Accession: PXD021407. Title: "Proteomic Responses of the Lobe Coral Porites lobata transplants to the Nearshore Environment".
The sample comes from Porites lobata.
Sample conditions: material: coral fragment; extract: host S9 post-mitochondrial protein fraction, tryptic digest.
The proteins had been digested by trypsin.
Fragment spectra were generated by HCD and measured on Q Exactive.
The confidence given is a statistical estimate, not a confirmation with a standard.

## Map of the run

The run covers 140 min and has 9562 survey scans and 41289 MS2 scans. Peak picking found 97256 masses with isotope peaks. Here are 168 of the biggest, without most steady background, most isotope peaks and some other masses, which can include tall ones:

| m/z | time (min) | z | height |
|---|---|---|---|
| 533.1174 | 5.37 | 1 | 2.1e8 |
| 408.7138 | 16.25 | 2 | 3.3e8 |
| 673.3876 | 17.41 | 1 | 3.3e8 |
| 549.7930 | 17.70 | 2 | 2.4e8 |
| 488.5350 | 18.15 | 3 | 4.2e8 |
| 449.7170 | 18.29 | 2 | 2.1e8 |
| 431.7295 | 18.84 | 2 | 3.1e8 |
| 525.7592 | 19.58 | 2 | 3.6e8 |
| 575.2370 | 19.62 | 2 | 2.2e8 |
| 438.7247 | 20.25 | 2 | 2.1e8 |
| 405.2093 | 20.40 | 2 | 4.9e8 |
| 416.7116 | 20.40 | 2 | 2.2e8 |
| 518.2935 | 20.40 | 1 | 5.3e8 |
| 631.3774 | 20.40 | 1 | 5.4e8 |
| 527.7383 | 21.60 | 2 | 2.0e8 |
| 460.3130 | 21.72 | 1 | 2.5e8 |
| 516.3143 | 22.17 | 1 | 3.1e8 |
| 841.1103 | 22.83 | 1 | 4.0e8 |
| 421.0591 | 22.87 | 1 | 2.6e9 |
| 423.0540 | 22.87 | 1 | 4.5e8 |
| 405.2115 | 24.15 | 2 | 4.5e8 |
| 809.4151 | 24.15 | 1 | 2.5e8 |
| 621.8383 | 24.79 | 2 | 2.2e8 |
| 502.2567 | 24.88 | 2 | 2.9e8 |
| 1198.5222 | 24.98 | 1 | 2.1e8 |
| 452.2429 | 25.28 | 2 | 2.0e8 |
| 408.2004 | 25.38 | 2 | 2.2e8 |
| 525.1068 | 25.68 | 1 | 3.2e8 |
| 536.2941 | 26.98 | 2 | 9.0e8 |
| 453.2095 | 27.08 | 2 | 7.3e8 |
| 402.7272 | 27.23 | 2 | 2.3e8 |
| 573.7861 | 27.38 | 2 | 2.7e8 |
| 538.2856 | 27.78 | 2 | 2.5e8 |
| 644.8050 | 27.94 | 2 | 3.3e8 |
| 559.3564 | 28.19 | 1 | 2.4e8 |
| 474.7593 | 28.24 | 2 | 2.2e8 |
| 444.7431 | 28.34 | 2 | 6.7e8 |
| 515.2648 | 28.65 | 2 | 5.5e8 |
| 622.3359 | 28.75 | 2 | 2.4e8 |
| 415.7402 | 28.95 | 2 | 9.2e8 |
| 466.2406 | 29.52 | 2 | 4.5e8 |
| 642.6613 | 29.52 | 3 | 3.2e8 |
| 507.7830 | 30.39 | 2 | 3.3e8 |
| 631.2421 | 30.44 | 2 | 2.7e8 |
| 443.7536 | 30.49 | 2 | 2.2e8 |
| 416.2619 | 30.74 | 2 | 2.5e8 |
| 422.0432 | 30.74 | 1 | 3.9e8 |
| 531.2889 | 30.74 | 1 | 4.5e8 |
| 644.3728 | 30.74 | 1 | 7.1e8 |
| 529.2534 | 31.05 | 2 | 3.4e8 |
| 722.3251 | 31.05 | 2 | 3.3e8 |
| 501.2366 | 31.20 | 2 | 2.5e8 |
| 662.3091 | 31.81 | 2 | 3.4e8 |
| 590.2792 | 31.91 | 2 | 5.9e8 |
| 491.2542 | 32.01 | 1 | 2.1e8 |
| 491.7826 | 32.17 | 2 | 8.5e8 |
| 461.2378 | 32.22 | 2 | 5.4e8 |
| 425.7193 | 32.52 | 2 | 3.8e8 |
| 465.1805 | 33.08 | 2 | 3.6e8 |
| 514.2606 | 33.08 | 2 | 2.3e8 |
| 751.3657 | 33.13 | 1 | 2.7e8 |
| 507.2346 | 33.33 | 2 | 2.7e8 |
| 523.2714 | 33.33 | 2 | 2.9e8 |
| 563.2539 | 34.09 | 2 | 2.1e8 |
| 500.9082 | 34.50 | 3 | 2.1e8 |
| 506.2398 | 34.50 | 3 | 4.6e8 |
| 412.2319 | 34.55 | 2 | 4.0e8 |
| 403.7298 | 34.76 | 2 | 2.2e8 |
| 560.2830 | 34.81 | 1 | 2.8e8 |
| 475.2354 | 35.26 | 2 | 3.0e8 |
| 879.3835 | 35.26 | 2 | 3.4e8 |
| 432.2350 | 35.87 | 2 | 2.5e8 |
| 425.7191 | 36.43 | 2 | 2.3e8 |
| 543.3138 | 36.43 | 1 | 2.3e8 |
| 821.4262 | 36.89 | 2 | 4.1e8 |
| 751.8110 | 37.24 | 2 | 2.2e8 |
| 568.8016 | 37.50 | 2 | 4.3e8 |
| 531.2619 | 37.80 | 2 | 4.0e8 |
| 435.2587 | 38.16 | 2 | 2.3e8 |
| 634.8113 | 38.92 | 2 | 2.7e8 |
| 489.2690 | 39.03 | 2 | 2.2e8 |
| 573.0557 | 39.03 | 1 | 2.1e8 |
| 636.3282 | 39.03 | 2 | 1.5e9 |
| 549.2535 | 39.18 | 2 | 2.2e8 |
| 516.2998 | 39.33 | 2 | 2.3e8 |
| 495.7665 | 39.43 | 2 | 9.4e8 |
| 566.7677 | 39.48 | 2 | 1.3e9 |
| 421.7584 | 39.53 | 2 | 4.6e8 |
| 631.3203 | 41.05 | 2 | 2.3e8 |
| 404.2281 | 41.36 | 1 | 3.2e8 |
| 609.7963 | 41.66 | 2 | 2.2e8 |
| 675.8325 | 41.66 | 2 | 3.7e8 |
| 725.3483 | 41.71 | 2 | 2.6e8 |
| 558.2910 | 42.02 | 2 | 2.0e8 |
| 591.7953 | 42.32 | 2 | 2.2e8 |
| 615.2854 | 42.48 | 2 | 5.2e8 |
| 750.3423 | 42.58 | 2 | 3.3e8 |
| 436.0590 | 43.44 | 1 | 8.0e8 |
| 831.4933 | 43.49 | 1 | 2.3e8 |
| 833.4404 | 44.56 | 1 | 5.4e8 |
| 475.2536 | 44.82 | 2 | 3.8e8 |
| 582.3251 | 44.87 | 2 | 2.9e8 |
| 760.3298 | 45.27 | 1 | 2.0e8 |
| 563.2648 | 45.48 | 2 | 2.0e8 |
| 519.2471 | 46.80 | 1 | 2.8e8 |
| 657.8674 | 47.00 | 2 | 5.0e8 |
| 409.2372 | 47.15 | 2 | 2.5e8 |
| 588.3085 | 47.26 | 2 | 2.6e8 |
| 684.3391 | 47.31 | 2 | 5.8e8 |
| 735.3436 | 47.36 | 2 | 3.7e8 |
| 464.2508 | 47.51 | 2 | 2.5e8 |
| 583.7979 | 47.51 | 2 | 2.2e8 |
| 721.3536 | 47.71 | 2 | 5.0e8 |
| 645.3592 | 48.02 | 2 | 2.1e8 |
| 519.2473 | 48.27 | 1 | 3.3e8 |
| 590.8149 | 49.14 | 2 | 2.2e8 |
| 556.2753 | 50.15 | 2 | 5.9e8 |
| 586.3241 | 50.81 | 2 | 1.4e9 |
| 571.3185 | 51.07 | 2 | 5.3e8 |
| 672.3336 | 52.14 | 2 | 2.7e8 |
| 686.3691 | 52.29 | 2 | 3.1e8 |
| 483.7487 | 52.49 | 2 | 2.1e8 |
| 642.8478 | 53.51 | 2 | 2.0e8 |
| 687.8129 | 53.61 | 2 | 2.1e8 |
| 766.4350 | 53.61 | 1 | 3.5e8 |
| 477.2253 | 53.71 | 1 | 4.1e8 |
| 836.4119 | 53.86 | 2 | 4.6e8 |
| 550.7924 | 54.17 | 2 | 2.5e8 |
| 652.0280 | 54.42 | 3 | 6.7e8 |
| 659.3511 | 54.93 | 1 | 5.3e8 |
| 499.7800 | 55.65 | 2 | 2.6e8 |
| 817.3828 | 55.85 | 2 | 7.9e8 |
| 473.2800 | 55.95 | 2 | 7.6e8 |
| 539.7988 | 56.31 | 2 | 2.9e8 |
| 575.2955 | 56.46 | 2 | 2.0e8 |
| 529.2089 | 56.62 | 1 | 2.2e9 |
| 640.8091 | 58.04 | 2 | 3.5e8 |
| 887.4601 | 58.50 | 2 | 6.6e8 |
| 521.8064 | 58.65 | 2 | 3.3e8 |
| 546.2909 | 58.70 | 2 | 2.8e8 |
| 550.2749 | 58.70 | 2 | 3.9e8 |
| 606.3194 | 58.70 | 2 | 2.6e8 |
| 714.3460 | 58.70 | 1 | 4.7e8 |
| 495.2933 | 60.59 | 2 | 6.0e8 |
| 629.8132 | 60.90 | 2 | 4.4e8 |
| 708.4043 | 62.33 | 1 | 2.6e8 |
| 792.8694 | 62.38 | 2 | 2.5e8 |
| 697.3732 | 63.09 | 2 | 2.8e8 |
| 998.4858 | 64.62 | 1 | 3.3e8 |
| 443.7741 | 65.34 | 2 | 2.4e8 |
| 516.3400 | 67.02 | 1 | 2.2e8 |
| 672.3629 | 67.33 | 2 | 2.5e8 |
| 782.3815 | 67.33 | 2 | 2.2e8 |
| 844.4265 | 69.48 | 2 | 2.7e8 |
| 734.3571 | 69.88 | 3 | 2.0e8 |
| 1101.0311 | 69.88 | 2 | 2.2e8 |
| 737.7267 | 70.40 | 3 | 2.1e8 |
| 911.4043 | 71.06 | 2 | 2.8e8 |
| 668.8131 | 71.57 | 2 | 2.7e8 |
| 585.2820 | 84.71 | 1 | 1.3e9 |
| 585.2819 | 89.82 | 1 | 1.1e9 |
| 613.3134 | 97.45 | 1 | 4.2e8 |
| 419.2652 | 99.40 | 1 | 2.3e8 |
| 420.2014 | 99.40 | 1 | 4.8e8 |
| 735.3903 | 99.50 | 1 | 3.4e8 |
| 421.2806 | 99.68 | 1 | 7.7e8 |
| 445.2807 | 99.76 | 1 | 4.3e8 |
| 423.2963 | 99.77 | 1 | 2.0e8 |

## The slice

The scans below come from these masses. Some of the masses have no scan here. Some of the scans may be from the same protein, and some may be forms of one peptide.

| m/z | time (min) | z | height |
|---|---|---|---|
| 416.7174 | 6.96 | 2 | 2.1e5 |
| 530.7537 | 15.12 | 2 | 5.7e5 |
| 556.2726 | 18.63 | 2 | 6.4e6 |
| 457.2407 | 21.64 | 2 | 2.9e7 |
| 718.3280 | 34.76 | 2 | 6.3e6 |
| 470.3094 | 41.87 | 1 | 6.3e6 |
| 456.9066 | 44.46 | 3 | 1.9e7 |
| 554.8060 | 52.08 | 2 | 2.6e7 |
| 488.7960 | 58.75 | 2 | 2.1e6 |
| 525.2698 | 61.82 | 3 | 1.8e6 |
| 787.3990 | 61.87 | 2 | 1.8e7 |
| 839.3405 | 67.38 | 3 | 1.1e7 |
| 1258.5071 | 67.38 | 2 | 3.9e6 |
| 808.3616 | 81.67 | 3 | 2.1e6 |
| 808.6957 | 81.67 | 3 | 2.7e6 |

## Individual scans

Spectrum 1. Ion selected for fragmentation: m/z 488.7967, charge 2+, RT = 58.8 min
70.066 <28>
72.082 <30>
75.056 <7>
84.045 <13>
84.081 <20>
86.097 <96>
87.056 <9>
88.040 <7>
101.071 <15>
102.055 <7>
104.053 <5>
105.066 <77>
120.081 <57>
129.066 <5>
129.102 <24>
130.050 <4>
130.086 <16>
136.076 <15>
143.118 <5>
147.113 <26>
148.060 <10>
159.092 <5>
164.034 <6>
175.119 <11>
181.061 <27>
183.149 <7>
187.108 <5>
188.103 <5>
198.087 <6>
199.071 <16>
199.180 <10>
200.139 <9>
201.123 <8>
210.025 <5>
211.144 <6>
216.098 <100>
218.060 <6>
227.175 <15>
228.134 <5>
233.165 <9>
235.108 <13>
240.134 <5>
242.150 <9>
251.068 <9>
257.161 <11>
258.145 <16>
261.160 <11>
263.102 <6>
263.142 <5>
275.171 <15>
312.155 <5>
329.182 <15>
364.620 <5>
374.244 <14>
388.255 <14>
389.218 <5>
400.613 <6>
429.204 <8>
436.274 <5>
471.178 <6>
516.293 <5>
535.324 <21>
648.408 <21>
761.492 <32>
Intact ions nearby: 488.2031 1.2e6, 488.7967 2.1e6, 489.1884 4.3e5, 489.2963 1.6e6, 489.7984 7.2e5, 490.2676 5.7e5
Annotation: y1 +K = 147.113, y2 +Q = 275.171, y3 +L = 388.255, y4 +F = 535.324, y5 +L = 648.408, y6 +L = 761.492, b2 +SQ = 216.098, b3 +L = 329.182, y1-H2O = 129.102, y1-NH3 = 130.086, y2-H2O = 257.161, y2-NH3 = 258.145, b2-H2O = 198.087, b2-NH3 = 199.071, b3-NH3 = 312.155, a2 = 188.103, internal LL-CO = 199.180, internal LL = 227.175, internal LF-CO = 233.165, internal QL = 242.150, internal LF = 261.160, internal LLF = 374.244, internal FLQ = 389.218, imm(Q-NH3) = 84.045, imm(K-NH3) = 84.081, imm(L/I) = 86.097, imm(Q) = 101.071, imm(F) = 120.081
ID: SQLLFLQK, 0.95
From: tRNA-binding domain-containing protein (PLOB_00001087, A0ABN8N9V1)

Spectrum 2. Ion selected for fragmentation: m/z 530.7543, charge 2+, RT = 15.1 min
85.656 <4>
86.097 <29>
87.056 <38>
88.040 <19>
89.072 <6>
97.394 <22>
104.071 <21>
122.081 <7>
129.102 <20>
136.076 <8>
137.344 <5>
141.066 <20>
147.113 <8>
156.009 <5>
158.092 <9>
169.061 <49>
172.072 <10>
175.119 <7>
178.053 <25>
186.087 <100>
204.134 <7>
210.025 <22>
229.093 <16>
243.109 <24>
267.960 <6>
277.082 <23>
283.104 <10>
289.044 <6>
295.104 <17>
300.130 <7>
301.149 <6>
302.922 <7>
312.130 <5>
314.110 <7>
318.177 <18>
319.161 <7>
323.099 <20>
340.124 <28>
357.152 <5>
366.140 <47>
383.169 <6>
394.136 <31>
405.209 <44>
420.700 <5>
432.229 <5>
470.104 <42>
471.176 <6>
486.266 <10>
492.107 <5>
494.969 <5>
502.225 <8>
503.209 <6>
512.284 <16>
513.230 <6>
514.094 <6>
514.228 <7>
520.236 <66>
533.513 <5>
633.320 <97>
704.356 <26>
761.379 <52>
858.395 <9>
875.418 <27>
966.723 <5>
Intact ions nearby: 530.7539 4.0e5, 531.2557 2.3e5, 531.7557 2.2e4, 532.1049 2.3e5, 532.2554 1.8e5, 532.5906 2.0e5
Annotation: y1 +K = 147.113, y2 +G = 204.134, y3 +N = 318.177, y4 +S = 405.209, y5 +D = 520.236, y6 +L = 633.320, y7 +A = 704.356, y8 +G = 761.379, y9 +N = 875.418, b2 +AN = 186.087, b3 +N = 300.130, b4 +G = 357.152, y1-H2O = 129.102, y3-NH3 = 301.149, y5-H2O = 502.225, y5-NH3 = 503.209, y9-NH3 = 858.395, b2-NH3 = 169.061, b3-NH3 = 283.104, b4-NH3 = 340.124, a2 = 158.092, internal NG = 172.072, internal NN = 229.093, internal NGA = 243.109, imm(L/I) = 86.097, imm(N) = 87.056, imm(D) = 88.040
ID: ANNGALDSNGK, 0.99
From: Uncharacterized protein (PLOB_00012785, A0ABN8R2G2)

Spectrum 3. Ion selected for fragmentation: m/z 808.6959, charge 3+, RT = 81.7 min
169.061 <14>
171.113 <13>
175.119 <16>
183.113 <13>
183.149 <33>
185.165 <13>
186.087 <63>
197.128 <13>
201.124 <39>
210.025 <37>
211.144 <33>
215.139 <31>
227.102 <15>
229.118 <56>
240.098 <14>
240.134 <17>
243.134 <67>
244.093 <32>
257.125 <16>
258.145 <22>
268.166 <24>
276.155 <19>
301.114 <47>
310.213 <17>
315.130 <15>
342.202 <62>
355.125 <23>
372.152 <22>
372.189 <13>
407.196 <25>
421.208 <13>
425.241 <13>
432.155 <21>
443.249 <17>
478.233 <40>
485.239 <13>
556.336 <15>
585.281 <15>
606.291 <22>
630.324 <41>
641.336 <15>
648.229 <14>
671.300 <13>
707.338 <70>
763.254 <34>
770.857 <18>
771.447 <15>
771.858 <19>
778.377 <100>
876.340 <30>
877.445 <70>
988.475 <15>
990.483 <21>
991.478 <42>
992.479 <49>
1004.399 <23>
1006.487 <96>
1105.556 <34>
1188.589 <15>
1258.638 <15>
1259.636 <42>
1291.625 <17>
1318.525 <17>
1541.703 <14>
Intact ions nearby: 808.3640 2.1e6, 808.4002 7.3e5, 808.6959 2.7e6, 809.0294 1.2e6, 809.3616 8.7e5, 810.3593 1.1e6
Annotation: y2 +EK = 276.155, y3 +M = 407.196, y4 +A = 478.233, y5 +Q = 606.291, y6 +T = 707.338, y7 +A = 778.377, y8 +V = 877.445, y9 +E = 1006.487, y10 +V = 1105.556, y12 +DA = 1291.625, b2 +NA = 186.087, b3 +D = 301.114, b4 +M = 432.155, b6 +SE = 648.229, b7 +D = 763.254, b8 +I = 876.340, b9 +Q = 1004.399, b12 +QDA = 1318.525, y2-H2O = 258.145, y9-H2O = 988.475, b2-NH3 = 169.061, internal AV = 171.113, internal DI-CO = 201.124, internal DI = 229.118, internal QD = 244.093, internal QQ = 257.125, internal QDA = 315.130, internal QQD = 372.152, internal ATQA = 372.189, internal DIQQ = 485.239
ID: NADMSEDIQQDAVEVATQAMEK with an M+1 precursor, 0.99
From: Dynein light chain (PLOB_00011397, A0ABN8NDH4)

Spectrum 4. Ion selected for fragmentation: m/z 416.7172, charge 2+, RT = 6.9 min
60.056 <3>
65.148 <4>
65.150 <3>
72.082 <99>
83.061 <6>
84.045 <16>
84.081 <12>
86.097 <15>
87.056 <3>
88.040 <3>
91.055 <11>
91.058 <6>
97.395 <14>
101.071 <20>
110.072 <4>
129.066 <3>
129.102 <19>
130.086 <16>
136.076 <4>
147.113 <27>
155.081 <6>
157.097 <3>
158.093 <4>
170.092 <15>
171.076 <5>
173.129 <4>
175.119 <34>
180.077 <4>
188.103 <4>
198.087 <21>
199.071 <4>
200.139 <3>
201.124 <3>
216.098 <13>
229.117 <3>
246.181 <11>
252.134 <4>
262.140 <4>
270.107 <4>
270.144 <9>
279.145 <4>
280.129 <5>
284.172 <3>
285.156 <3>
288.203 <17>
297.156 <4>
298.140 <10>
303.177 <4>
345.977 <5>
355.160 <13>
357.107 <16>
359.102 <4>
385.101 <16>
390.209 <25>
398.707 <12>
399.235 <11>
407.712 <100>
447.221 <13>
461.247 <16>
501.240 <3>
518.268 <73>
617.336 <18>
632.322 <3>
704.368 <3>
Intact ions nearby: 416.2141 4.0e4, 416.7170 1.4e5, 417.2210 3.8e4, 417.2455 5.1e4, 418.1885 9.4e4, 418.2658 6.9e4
Annotation: y1 +R = 175.119, y2 +Q = 303.177, y3 +S = 390.209, y4 +A = 461.247, y5 +G = 518.268, y6 +V = 617.336, y7 +S = 704.368, b2 +QS = 216.098, y1-NH3 = 158.093, y5-NH3 = 501.240, b2-H2O = 198.087, b2-NH3 = 199.071, b3-H2O = 297.156, b3-NH3 = 298.140, b4-NH3 = 355.160, a1 = 101.071, a2 = 188.103, precursor-H2O^2 = 407.712, internal GA = 129.066, internal VG-CO = 129.102, internal VG = 157.097, imm(V) = 72.082, imm(Q-NH3) = 84.045
ID: QSVGASQR, 0.99
From: Uncharacterized protein (PLOB_00012785, A0ABN8R2G2)

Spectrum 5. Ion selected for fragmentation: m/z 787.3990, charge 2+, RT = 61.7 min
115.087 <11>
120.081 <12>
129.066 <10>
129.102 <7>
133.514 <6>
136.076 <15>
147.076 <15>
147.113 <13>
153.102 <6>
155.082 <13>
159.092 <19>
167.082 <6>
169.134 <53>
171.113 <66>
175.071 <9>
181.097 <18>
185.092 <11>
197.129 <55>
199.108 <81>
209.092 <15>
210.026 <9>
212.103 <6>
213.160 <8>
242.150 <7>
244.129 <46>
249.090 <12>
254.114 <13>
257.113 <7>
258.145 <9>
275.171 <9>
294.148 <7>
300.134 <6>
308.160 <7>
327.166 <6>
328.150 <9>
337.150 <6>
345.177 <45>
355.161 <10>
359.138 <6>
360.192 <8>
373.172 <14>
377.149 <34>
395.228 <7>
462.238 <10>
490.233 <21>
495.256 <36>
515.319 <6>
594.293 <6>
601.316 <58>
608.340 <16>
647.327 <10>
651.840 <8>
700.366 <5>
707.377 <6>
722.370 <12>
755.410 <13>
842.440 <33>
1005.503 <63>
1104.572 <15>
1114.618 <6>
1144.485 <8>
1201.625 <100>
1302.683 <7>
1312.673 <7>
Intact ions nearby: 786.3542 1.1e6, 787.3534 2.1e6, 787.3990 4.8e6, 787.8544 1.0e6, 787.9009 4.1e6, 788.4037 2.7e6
Annotation: y1 +K = 147.113, y2 +Q = 275.171, y4 +GY = 495.256, y5 +I = 608.340, y6 +F = 755.410, y7 +S = 842.440, y8 +Y = 1005.503, y9 +V = 1104.572, y10 +P = 1201.625, y10^2 = 601.316, y11 +T = 1302.683, y11^2 = 651.840, y12^2 +P = 700.366, b2 +SS = 175.071, b4 +PT = 373.172, y1-H2O = 129.102, y2-NH3 = 258.145, b3-H2O = 254.114, b4-H2O = 355.161, a2 = 147.076, a3 = 244.129, a4 = 345.177, internal SP-H2O = 167.082, internal PV-CO = 169.134, internal IG = 171.113, internal PT-H2O = 181.097, internal SP = 185.092, internal PV = 197.129, internal PT = 199.108, internal PVY = 360.192, internal PTPV = 395.228, internal IGYQ = 462.238, internal PVYSF = 594.293, internal PVYSFI = 707.377, imm(F) = 120.081, imm(Y) = 136.076
ID: SSPTPVYSFIGYQK, 0.99
From: Uncharacterized protein (PLOB_00012785, A0ABN8R2G2)

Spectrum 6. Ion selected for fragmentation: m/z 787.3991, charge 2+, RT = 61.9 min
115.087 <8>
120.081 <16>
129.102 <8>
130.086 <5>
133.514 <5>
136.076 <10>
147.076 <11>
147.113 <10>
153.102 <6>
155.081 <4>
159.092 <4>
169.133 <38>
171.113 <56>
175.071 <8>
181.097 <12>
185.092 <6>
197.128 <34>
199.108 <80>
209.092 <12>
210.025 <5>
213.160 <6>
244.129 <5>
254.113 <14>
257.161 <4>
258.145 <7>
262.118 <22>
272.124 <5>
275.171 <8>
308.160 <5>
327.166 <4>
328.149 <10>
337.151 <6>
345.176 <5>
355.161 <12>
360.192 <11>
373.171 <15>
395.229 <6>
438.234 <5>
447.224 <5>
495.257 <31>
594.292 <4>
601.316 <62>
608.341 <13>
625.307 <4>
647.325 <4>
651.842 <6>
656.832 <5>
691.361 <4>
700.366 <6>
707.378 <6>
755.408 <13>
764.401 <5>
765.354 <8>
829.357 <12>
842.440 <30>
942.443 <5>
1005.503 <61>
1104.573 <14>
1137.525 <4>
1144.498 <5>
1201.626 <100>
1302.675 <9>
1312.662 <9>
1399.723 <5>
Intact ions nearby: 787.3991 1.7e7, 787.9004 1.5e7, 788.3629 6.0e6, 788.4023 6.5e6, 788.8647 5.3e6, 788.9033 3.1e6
The same precursor as scan 5 and at about the same time. The peaks in common include that scan's y7, y8, y9, y10, y10^2, y11, y11^2 and y12^2.
Annotation: y1 +K = 147.113, y2 +Q = 275.171, y3 +Y = 438.234, y4 +G = 495.257, y5 +I = 608.341, y6 +F = 755.408, y7 +S = 842.440, y8 +Y = 1005.503, y9 +V = 1104.573, y10 +P = 1201.626, y10^2 = 601.316, y11 +T = 1302.675, y11^2 = 651.842, y12 +P = 1399.723, y12^2 = 700.366, b2 +SS = 175.071, b3 +P = 272.124, b4 +T = 373.171, y1-H2O = 129.102, y1-NH3 = 130.086, y2-H2O = 257.161, y2-NH3 = 258.145, y12-H2O^2 = 691.361, b3-H2O = 254.113, b4-H2O = 355.161, a2 = 147.076, a3 = 244.129, a4 = 345.176, internal PV-CO = 169.133, internal IG = 171.113, internal PT-H2O = 181.097, internal SP = 185.092, internal PV = 197.128, internal PT = 199.108, internal PVY = 360.192, internal PTPV = 395.229, internal PVYS = 447.224, internal PVYSF = 594.292, internal PVYSFI = 707.378, imm(F) = 120.081, imm(Y) = 136.076
ID: SSPTPVYSFIGYQK, 0.99
From: Uncharacterized protein (PLOB_00012785, A0ABN8R2G2)

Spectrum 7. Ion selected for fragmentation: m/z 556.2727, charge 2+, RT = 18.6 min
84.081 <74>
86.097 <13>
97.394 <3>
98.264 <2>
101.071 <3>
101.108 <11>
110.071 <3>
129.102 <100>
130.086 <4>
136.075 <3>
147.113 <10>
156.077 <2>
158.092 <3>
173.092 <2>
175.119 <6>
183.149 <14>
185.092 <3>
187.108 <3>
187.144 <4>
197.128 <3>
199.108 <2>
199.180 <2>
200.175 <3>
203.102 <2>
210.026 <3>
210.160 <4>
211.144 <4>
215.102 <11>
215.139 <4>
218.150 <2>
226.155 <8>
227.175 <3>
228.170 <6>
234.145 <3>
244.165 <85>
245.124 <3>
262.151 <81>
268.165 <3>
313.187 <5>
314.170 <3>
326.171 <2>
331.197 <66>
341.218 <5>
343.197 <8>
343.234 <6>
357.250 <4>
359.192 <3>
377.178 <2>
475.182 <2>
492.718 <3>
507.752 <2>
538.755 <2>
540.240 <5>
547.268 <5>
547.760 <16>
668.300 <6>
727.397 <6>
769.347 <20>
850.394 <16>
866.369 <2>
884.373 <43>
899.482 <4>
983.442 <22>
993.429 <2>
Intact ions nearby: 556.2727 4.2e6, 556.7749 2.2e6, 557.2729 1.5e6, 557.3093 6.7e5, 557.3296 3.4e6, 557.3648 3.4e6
Annotation: y1 +R = 175.119, y2 +S = 262.151, y3 +D = 377.178, y4 +Y = 540.240, y5 +Q = 668.300, y6 +T = 769.347, y7 +D = 884.373, y8 +V = 983.442, b2 +KV = 228.170, b3 +D = 343.197, b7 = 850.394, y1-NH3 = 158.092, y2-NH3 = 245.124, y7-H2O = 866.369, b2-H2O = 210.160, b2-NH3 = 211.144, b3-NH3 = 326.171, a1 = 101.108, a2 = 200.175, precursor-H2O^2 = 547.268, precursor-NH3^2 = 547.760, imm(K-NH3) = 84.081, imm(Q) = 101.071, imm(Y) = 136.075
ID: KVDTQYDSR, 0.99
From: Uncharacterized protein (PLOB_00012785, A0ABN8R2G2)

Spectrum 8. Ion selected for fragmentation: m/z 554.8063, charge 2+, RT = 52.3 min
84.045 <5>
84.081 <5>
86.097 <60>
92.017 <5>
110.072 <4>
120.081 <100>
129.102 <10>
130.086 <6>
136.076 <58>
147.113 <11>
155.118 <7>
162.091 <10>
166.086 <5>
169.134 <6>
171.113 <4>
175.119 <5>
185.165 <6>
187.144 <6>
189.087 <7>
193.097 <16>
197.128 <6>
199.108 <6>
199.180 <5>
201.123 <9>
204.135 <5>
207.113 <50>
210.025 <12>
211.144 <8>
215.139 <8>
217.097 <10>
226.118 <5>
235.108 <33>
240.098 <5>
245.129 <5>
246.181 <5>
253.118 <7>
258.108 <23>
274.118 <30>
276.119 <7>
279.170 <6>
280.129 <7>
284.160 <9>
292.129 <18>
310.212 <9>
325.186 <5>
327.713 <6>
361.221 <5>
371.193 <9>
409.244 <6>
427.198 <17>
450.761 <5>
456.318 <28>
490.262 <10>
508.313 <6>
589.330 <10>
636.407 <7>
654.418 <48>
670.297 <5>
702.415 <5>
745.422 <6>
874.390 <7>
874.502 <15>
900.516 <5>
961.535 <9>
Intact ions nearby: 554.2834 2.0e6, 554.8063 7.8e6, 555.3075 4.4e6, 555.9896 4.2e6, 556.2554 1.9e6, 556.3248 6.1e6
Annotation: y1 +K = 147.113, y2 +V = 246.181, y4 +PL = 456.318, y6 +PT = 654.418, y6^2 = 327.713, y7^2 +Y = 409.244, y8 +G = 874.502, y9 +S = 961.535, b2 +FS = 235.108, b3 +G = 292.129, y1-H2O = 129.102, y1-NH3 = 130.086, y6-H2O = 636.407, b2-H2O = 217.097, b3-H2O = 274.118, a2 = 207.113, internal PT-CO = 171.113, internal PT = 199.108, internal PL = 211.144, internal PLV = 310.212, internal PTPLV = 508.313, imm(K-NH3) = 84.081, imm(L/I) = 86.097, imm(F) = 120.081, imm(Y) = 136.076
ID: FSGYPTPLVK, 0.99
From: Uncharacterized protein (PLOB_00012785, A0ABN8R2G2)

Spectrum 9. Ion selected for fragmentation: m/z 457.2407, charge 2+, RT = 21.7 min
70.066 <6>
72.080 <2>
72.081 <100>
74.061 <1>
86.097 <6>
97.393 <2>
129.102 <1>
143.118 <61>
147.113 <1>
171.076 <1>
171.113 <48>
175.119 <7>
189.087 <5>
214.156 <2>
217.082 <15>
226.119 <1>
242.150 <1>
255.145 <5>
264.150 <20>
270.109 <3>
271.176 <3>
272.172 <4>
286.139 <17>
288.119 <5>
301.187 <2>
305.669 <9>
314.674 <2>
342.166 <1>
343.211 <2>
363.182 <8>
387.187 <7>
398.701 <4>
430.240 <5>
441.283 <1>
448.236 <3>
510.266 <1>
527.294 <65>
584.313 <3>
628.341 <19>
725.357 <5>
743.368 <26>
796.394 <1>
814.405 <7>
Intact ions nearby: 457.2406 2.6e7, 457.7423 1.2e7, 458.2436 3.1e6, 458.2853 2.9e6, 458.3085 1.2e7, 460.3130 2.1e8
Annotation: none
ID: unidentified

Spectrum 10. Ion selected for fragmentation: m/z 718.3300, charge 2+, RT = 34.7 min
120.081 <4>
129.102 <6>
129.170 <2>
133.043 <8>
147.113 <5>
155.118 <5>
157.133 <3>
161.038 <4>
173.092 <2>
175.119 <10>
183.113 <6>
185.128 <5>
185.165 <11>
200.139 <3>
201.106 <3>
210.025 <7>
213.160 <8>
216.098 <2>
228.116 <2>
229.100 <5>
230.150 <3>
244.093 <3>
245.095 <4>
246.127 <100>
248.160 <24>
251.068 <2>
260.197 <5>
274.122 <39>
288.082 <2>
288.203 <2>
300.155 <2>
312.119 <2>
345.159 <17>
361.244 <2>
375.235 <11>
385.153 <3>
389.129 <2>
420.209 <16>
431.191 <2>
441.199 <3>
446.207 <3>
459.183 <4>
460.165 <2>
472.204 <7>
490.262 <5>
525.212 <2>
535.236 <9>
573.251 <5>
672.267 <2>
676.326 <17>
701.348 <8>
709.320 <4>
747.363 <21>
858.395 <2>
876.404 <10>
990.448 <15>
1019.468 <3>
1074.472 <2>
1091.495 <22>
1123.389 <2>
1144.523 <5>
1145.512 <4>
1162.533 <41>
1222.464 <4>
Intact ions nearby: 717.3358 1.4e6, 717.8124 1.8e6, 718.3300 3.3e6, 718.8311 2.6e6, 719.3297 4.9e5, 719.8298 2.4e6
Annotation: none
ID: no peptide assigned

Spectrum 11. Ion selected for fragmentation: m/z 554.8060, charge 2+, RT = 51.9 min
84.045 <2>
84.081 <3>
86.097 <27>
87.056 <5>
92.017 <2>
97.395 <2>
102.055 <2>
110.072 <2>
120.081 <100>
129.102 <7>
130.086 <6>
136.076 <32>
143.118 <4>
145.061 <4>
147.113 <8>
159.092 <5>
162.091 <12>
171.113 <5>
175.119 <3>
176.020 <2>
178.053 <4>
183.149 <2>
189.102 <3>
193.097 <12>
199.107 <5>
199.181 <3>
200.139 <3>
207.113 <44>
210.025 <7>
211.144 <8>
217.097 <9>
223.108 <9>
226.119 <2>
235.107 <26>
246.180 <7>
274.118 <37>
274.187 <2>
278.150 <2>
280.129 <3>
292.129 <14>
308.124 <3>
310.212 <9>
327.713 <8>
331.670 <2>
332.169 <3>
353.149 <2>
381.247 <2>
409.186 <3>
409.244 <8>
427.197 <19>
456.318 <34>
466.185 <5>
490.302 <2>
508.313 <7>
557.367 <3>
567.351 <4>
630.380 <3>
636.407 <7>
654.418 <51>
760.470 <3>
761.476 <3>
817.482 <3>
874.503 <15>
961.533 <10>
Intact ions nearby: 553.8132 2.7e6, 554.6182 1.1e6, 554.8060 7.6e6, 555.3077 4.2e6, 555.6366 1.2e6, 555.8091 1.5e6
Same precursor as scan 8 and at about the same time. Shared peaks include scan 8's y1, y2, y4, y6, y6^2, y7^2, y8 and y9.
Annotation: y1 +K = 147.113, y2 +V = 246.180, y4 +PL = 456.318, y5 +T = 557.367, y6 +P = 654.418, y6^2 = 327.713, y7 +Y = 817.482, y7^2 = 409.244, y8 +G = 874.503, y9 +S = 961.533, b2 +FS = 235.107, b3 +G = 292.129, y1-H2O = 129.102, y1-NH3 = 130.086, y6-H2O = 636.407, b2-H2O = 217.097, b3-H2O = 274.118, a2 = 207.113, internal SG = 145.061, internal PT-CO = 171.113, internal PL-CO = 183.149, internal PT = 199.107, internal PL = 211.144, internal SGY = 308.124, internal PLV = 310.212, internal PTPLV = 508.313, imm(K-NH3) = 84.081, imm(L/I) = 86.097, imm(F) = 120.081, imm(Y) = 136.076
ID: FSGYPTPLVK, 0.99
From: Uncharacterized protein (PLOB_00012785, A0ABN8R2G2)

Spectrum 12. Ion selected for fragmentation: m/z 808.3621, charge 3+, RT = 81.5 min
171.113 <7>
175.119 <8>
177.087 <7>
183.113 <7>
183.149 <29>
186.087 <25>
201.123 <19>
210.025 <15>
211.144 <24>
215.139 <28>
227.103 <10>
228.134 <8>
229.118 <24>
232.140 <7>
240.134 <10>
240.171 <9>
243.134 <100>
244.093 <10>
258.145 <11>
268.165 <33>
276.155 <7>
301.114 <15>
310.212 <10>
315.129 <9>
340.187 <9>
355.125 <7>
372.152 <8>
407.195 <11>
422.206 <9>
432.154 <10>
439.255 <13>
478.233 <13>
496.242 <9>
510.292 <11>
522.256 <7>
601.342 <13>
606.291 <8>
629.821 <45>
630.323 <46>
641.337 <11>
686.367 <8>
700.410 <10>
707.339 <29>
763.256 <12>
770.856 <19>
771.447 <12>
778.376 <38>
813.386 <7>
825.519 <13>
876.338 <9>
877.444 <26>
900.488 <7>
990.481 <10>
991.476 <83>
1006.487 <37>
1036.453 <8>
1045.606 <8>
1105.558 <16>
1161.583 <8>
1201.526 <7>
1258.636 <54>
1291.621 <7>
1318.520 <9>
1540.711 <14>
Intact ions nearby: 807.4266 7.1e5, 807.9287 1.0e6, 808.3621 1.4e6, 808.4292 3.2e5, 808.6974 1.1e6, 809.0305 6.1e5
Annotation: y2 +EK = 276.155, y3 +M = 407.195, y4 +A = 478.233, y5 +Q = 606.291, y6 +T = 707.339, y7 +A = 778.376, y8 +V = 877.444, y9 +E = 1006.487, y10 +V = 1105.558, y12 +DA = 1291.621, b2 +NA = 186.087, b3 +D = 301.114, b4 +M = 432.154, b7 +SED = 763.256, b8 +I = 876.338, b12 = 1318.520, y2-H2O = 258.145, internal QDA = 315.129, internal QQD = 372.152
ID: NADMSEDIQQDAVEVATQAMEK, 0.99
From: Dynein light chain (PLOB_00011397, A0ABN8NDH4)
Another precursor seems to contribute: LEIPGLPELTEMGSK/2 at m/z 807.43, with b2 = 243.134, y4 = 422.206, b5 = 510.292, y9 = 991.476, y11 = 1161.583, y12 = 1258.636

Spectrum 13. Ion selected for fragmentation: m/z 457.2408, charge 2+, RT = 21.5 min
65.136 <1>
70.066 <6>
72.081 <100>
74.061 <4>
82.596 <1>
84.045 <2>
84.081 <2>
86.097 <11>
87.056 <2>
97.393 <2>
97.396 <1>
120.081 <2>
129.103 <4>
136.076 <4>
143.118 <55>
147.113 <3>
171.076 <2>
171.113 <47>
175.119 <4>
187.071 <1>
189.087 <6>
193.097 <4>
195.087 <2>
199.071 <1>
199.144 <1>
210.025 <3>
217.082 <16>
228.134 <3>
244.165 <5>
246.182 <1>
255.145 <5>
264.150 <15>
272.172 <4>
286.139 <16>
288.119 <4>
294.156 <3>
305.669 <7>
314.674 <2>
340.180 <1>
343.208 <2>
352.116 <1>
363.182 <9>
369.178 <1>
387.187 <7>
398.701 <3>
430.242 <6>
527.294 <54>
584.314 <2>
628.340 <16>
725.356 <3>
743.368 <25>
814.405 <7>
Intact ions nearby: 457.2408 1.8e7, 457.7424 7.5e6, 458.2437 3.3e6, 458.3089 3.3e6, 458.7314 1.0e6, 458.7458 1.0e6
Annotation: none
ID: none found

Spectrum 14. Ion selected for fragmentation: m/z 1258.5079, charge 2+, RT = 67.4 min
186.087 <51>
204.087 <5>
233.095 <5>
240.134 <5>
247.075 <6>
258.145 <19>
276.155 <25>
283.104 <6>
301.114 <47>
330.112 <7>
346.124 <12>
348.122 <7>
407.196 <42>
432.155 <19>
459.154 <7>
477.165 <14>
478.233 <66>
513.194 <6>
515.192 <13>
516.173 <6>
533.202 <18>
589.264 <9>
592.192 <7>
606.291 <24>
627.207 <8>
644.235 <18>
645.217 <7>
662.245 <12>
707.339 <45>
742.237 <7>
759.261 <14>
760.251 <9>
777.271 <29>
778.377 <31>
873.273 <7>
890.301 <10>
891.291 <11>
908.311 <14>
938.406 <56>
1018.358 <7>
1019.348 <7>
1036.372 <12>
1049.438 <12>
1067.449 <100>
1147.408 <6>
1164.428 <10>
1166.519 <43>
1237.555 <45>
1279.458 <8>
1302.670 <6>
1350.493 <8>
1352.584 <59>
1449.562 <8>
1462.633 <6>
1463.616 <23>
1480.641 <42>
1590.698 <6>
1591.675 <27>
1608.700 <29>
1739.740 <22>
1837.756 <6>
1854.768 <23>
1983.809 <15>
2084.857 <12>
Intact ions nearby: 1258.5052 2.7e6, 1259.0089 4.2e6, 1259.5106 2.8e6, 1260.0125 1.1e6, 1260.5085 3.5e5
Annotation: y2 +EK = 276.155, y3 +M = 407.196, y4 +A = 478.233, y5 +Q = 606.291, y6 +T = 707.339, y7 +A = 778.377, y8 +C(+57.02) = 938.406, y9 +E = 1067.449, y10 +V = 1166.519, y11 +A = 1237.555, y12 +D = 1352.584, y13 +Q = 1480.641, y14 +Q = 1608.700, y15 +M = 1739.740, y16 +D = 1854.768, y17 +E = 1983.809, y18 +T = 2084.857, b2 +NA = 186.087, b3 +D = 301.114, b4 +M = 432.155, b5 +T = 533.202, b6 +E = 662.245, b7 +D = 777.271, b8 +M = 908.311, b9 +Q = 1036.372, b10 +Q = 1164.428, b11 +D = 1279.458, b12 +A = 1350.493, b13 +V = 1449.562, y2-H2O = 258.145, y5-NH3 = 589.264, y9-H2O = 1049.438, y13-H2O = 1462.633, y13-NH3 = 1463.616, y14-H2O = 1590.698, y14-NH3 = 1591.675, y16-NH3 = 1837.756, b3-H2O = 283.104, b5-H2O = 515.192, b5-NH3 = 516.173, b6-H2O = 644.235, b6-NH3 = 645.217, b7-H2O = 759.261, b7-NH3 = 760.251, b8-H2O = 890.301, b8-NH3 = 891.291, b9-H2O = 1018.358, b9-NH3 = 1019.348, b10-NH3 = 1147.408, internal MT = 233.095, internal DM = 247.075, internal DMT-H2O = 330.112, internal TED = 346.124, internal DMT = 348.122, internal DMTE = 477.165
ID: NADMTEDMQQDAVEC(+57.02)ATQAMEK, 0.99
From: Dynein light chain (PLOB_00011397, A0ABN8NDH4)

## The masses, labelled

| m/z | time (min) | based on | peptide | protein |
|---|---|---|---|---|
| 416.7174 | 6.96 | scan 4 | QSVGASQR | Uncharacterized protein (A0ABN8R2G2) |
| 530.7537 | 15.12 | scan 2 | ANNGALDSNGK | Uncharacterized protein (A0ABN8R2G2) |
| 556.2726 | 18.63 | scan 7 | KVDTQYDSR | Uncharacterized protein (A0ABN8R2G2) |
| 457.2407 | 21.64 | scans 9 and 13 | not assigned | - |
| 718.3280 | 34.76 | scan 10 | not assigned | - |
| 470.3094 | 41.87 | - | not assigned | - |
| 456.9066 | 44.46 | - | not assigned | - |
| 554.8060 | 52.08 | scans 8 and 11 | FSGYPTPLVK | Uncharacterized protein (A0ABN8R2G2) |
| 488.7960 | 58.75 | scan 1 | SQLLFLQK | tRNA-binding domain-containing protein (A0ABN8N9V1) |
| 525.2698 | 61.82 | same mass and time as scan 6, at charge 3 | SSPTPVYSFIGYQK | Uncharacterized protein (A0ABN8R2G2) |
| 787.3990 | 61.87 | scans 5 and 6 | SSPTPVYSFIGYQK | Uncharacterized protein (A0ABN8R2G2) |
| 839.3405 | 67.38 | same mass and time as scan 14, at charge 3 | NADMTEDMQQDAVEC(+57.02)ATQAMEK | Dynein light chain (A0ABN8NDH4) |
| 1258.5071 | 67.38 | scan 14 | NADMTEDMQQDAVEC(+57.02)ATQAMEK | Dynein light chain (A0ABN8NDH4) |
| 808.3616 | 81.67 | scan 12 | NADMSEDIQQDAVEVATQAMEK | Dynein light chain (A0ABN8NDH4) |
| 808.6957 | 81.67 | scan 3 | NADMSEDIQQDAVEVATQAMEK with an M+1 precursor | Dynein light chain (A0ABN8NDH4) |

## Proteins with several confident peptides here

- Scans 2, 4, 5, 6, 7, 8 and 11: 5 peptides of Uncharacterized protein (PLOB_00012785, A0ABN8R2G2). These scans cover residues 250-258, 377-387, 409-422, 430-439 and 541-548 of its 782 residues.
- Scans 3, 12 and 14: 2 peptides of Dynein light chain (PLOB_00011397, A0ABN8NDH4). These scans cover residues 10-31 and 111-132 of its 190 residues.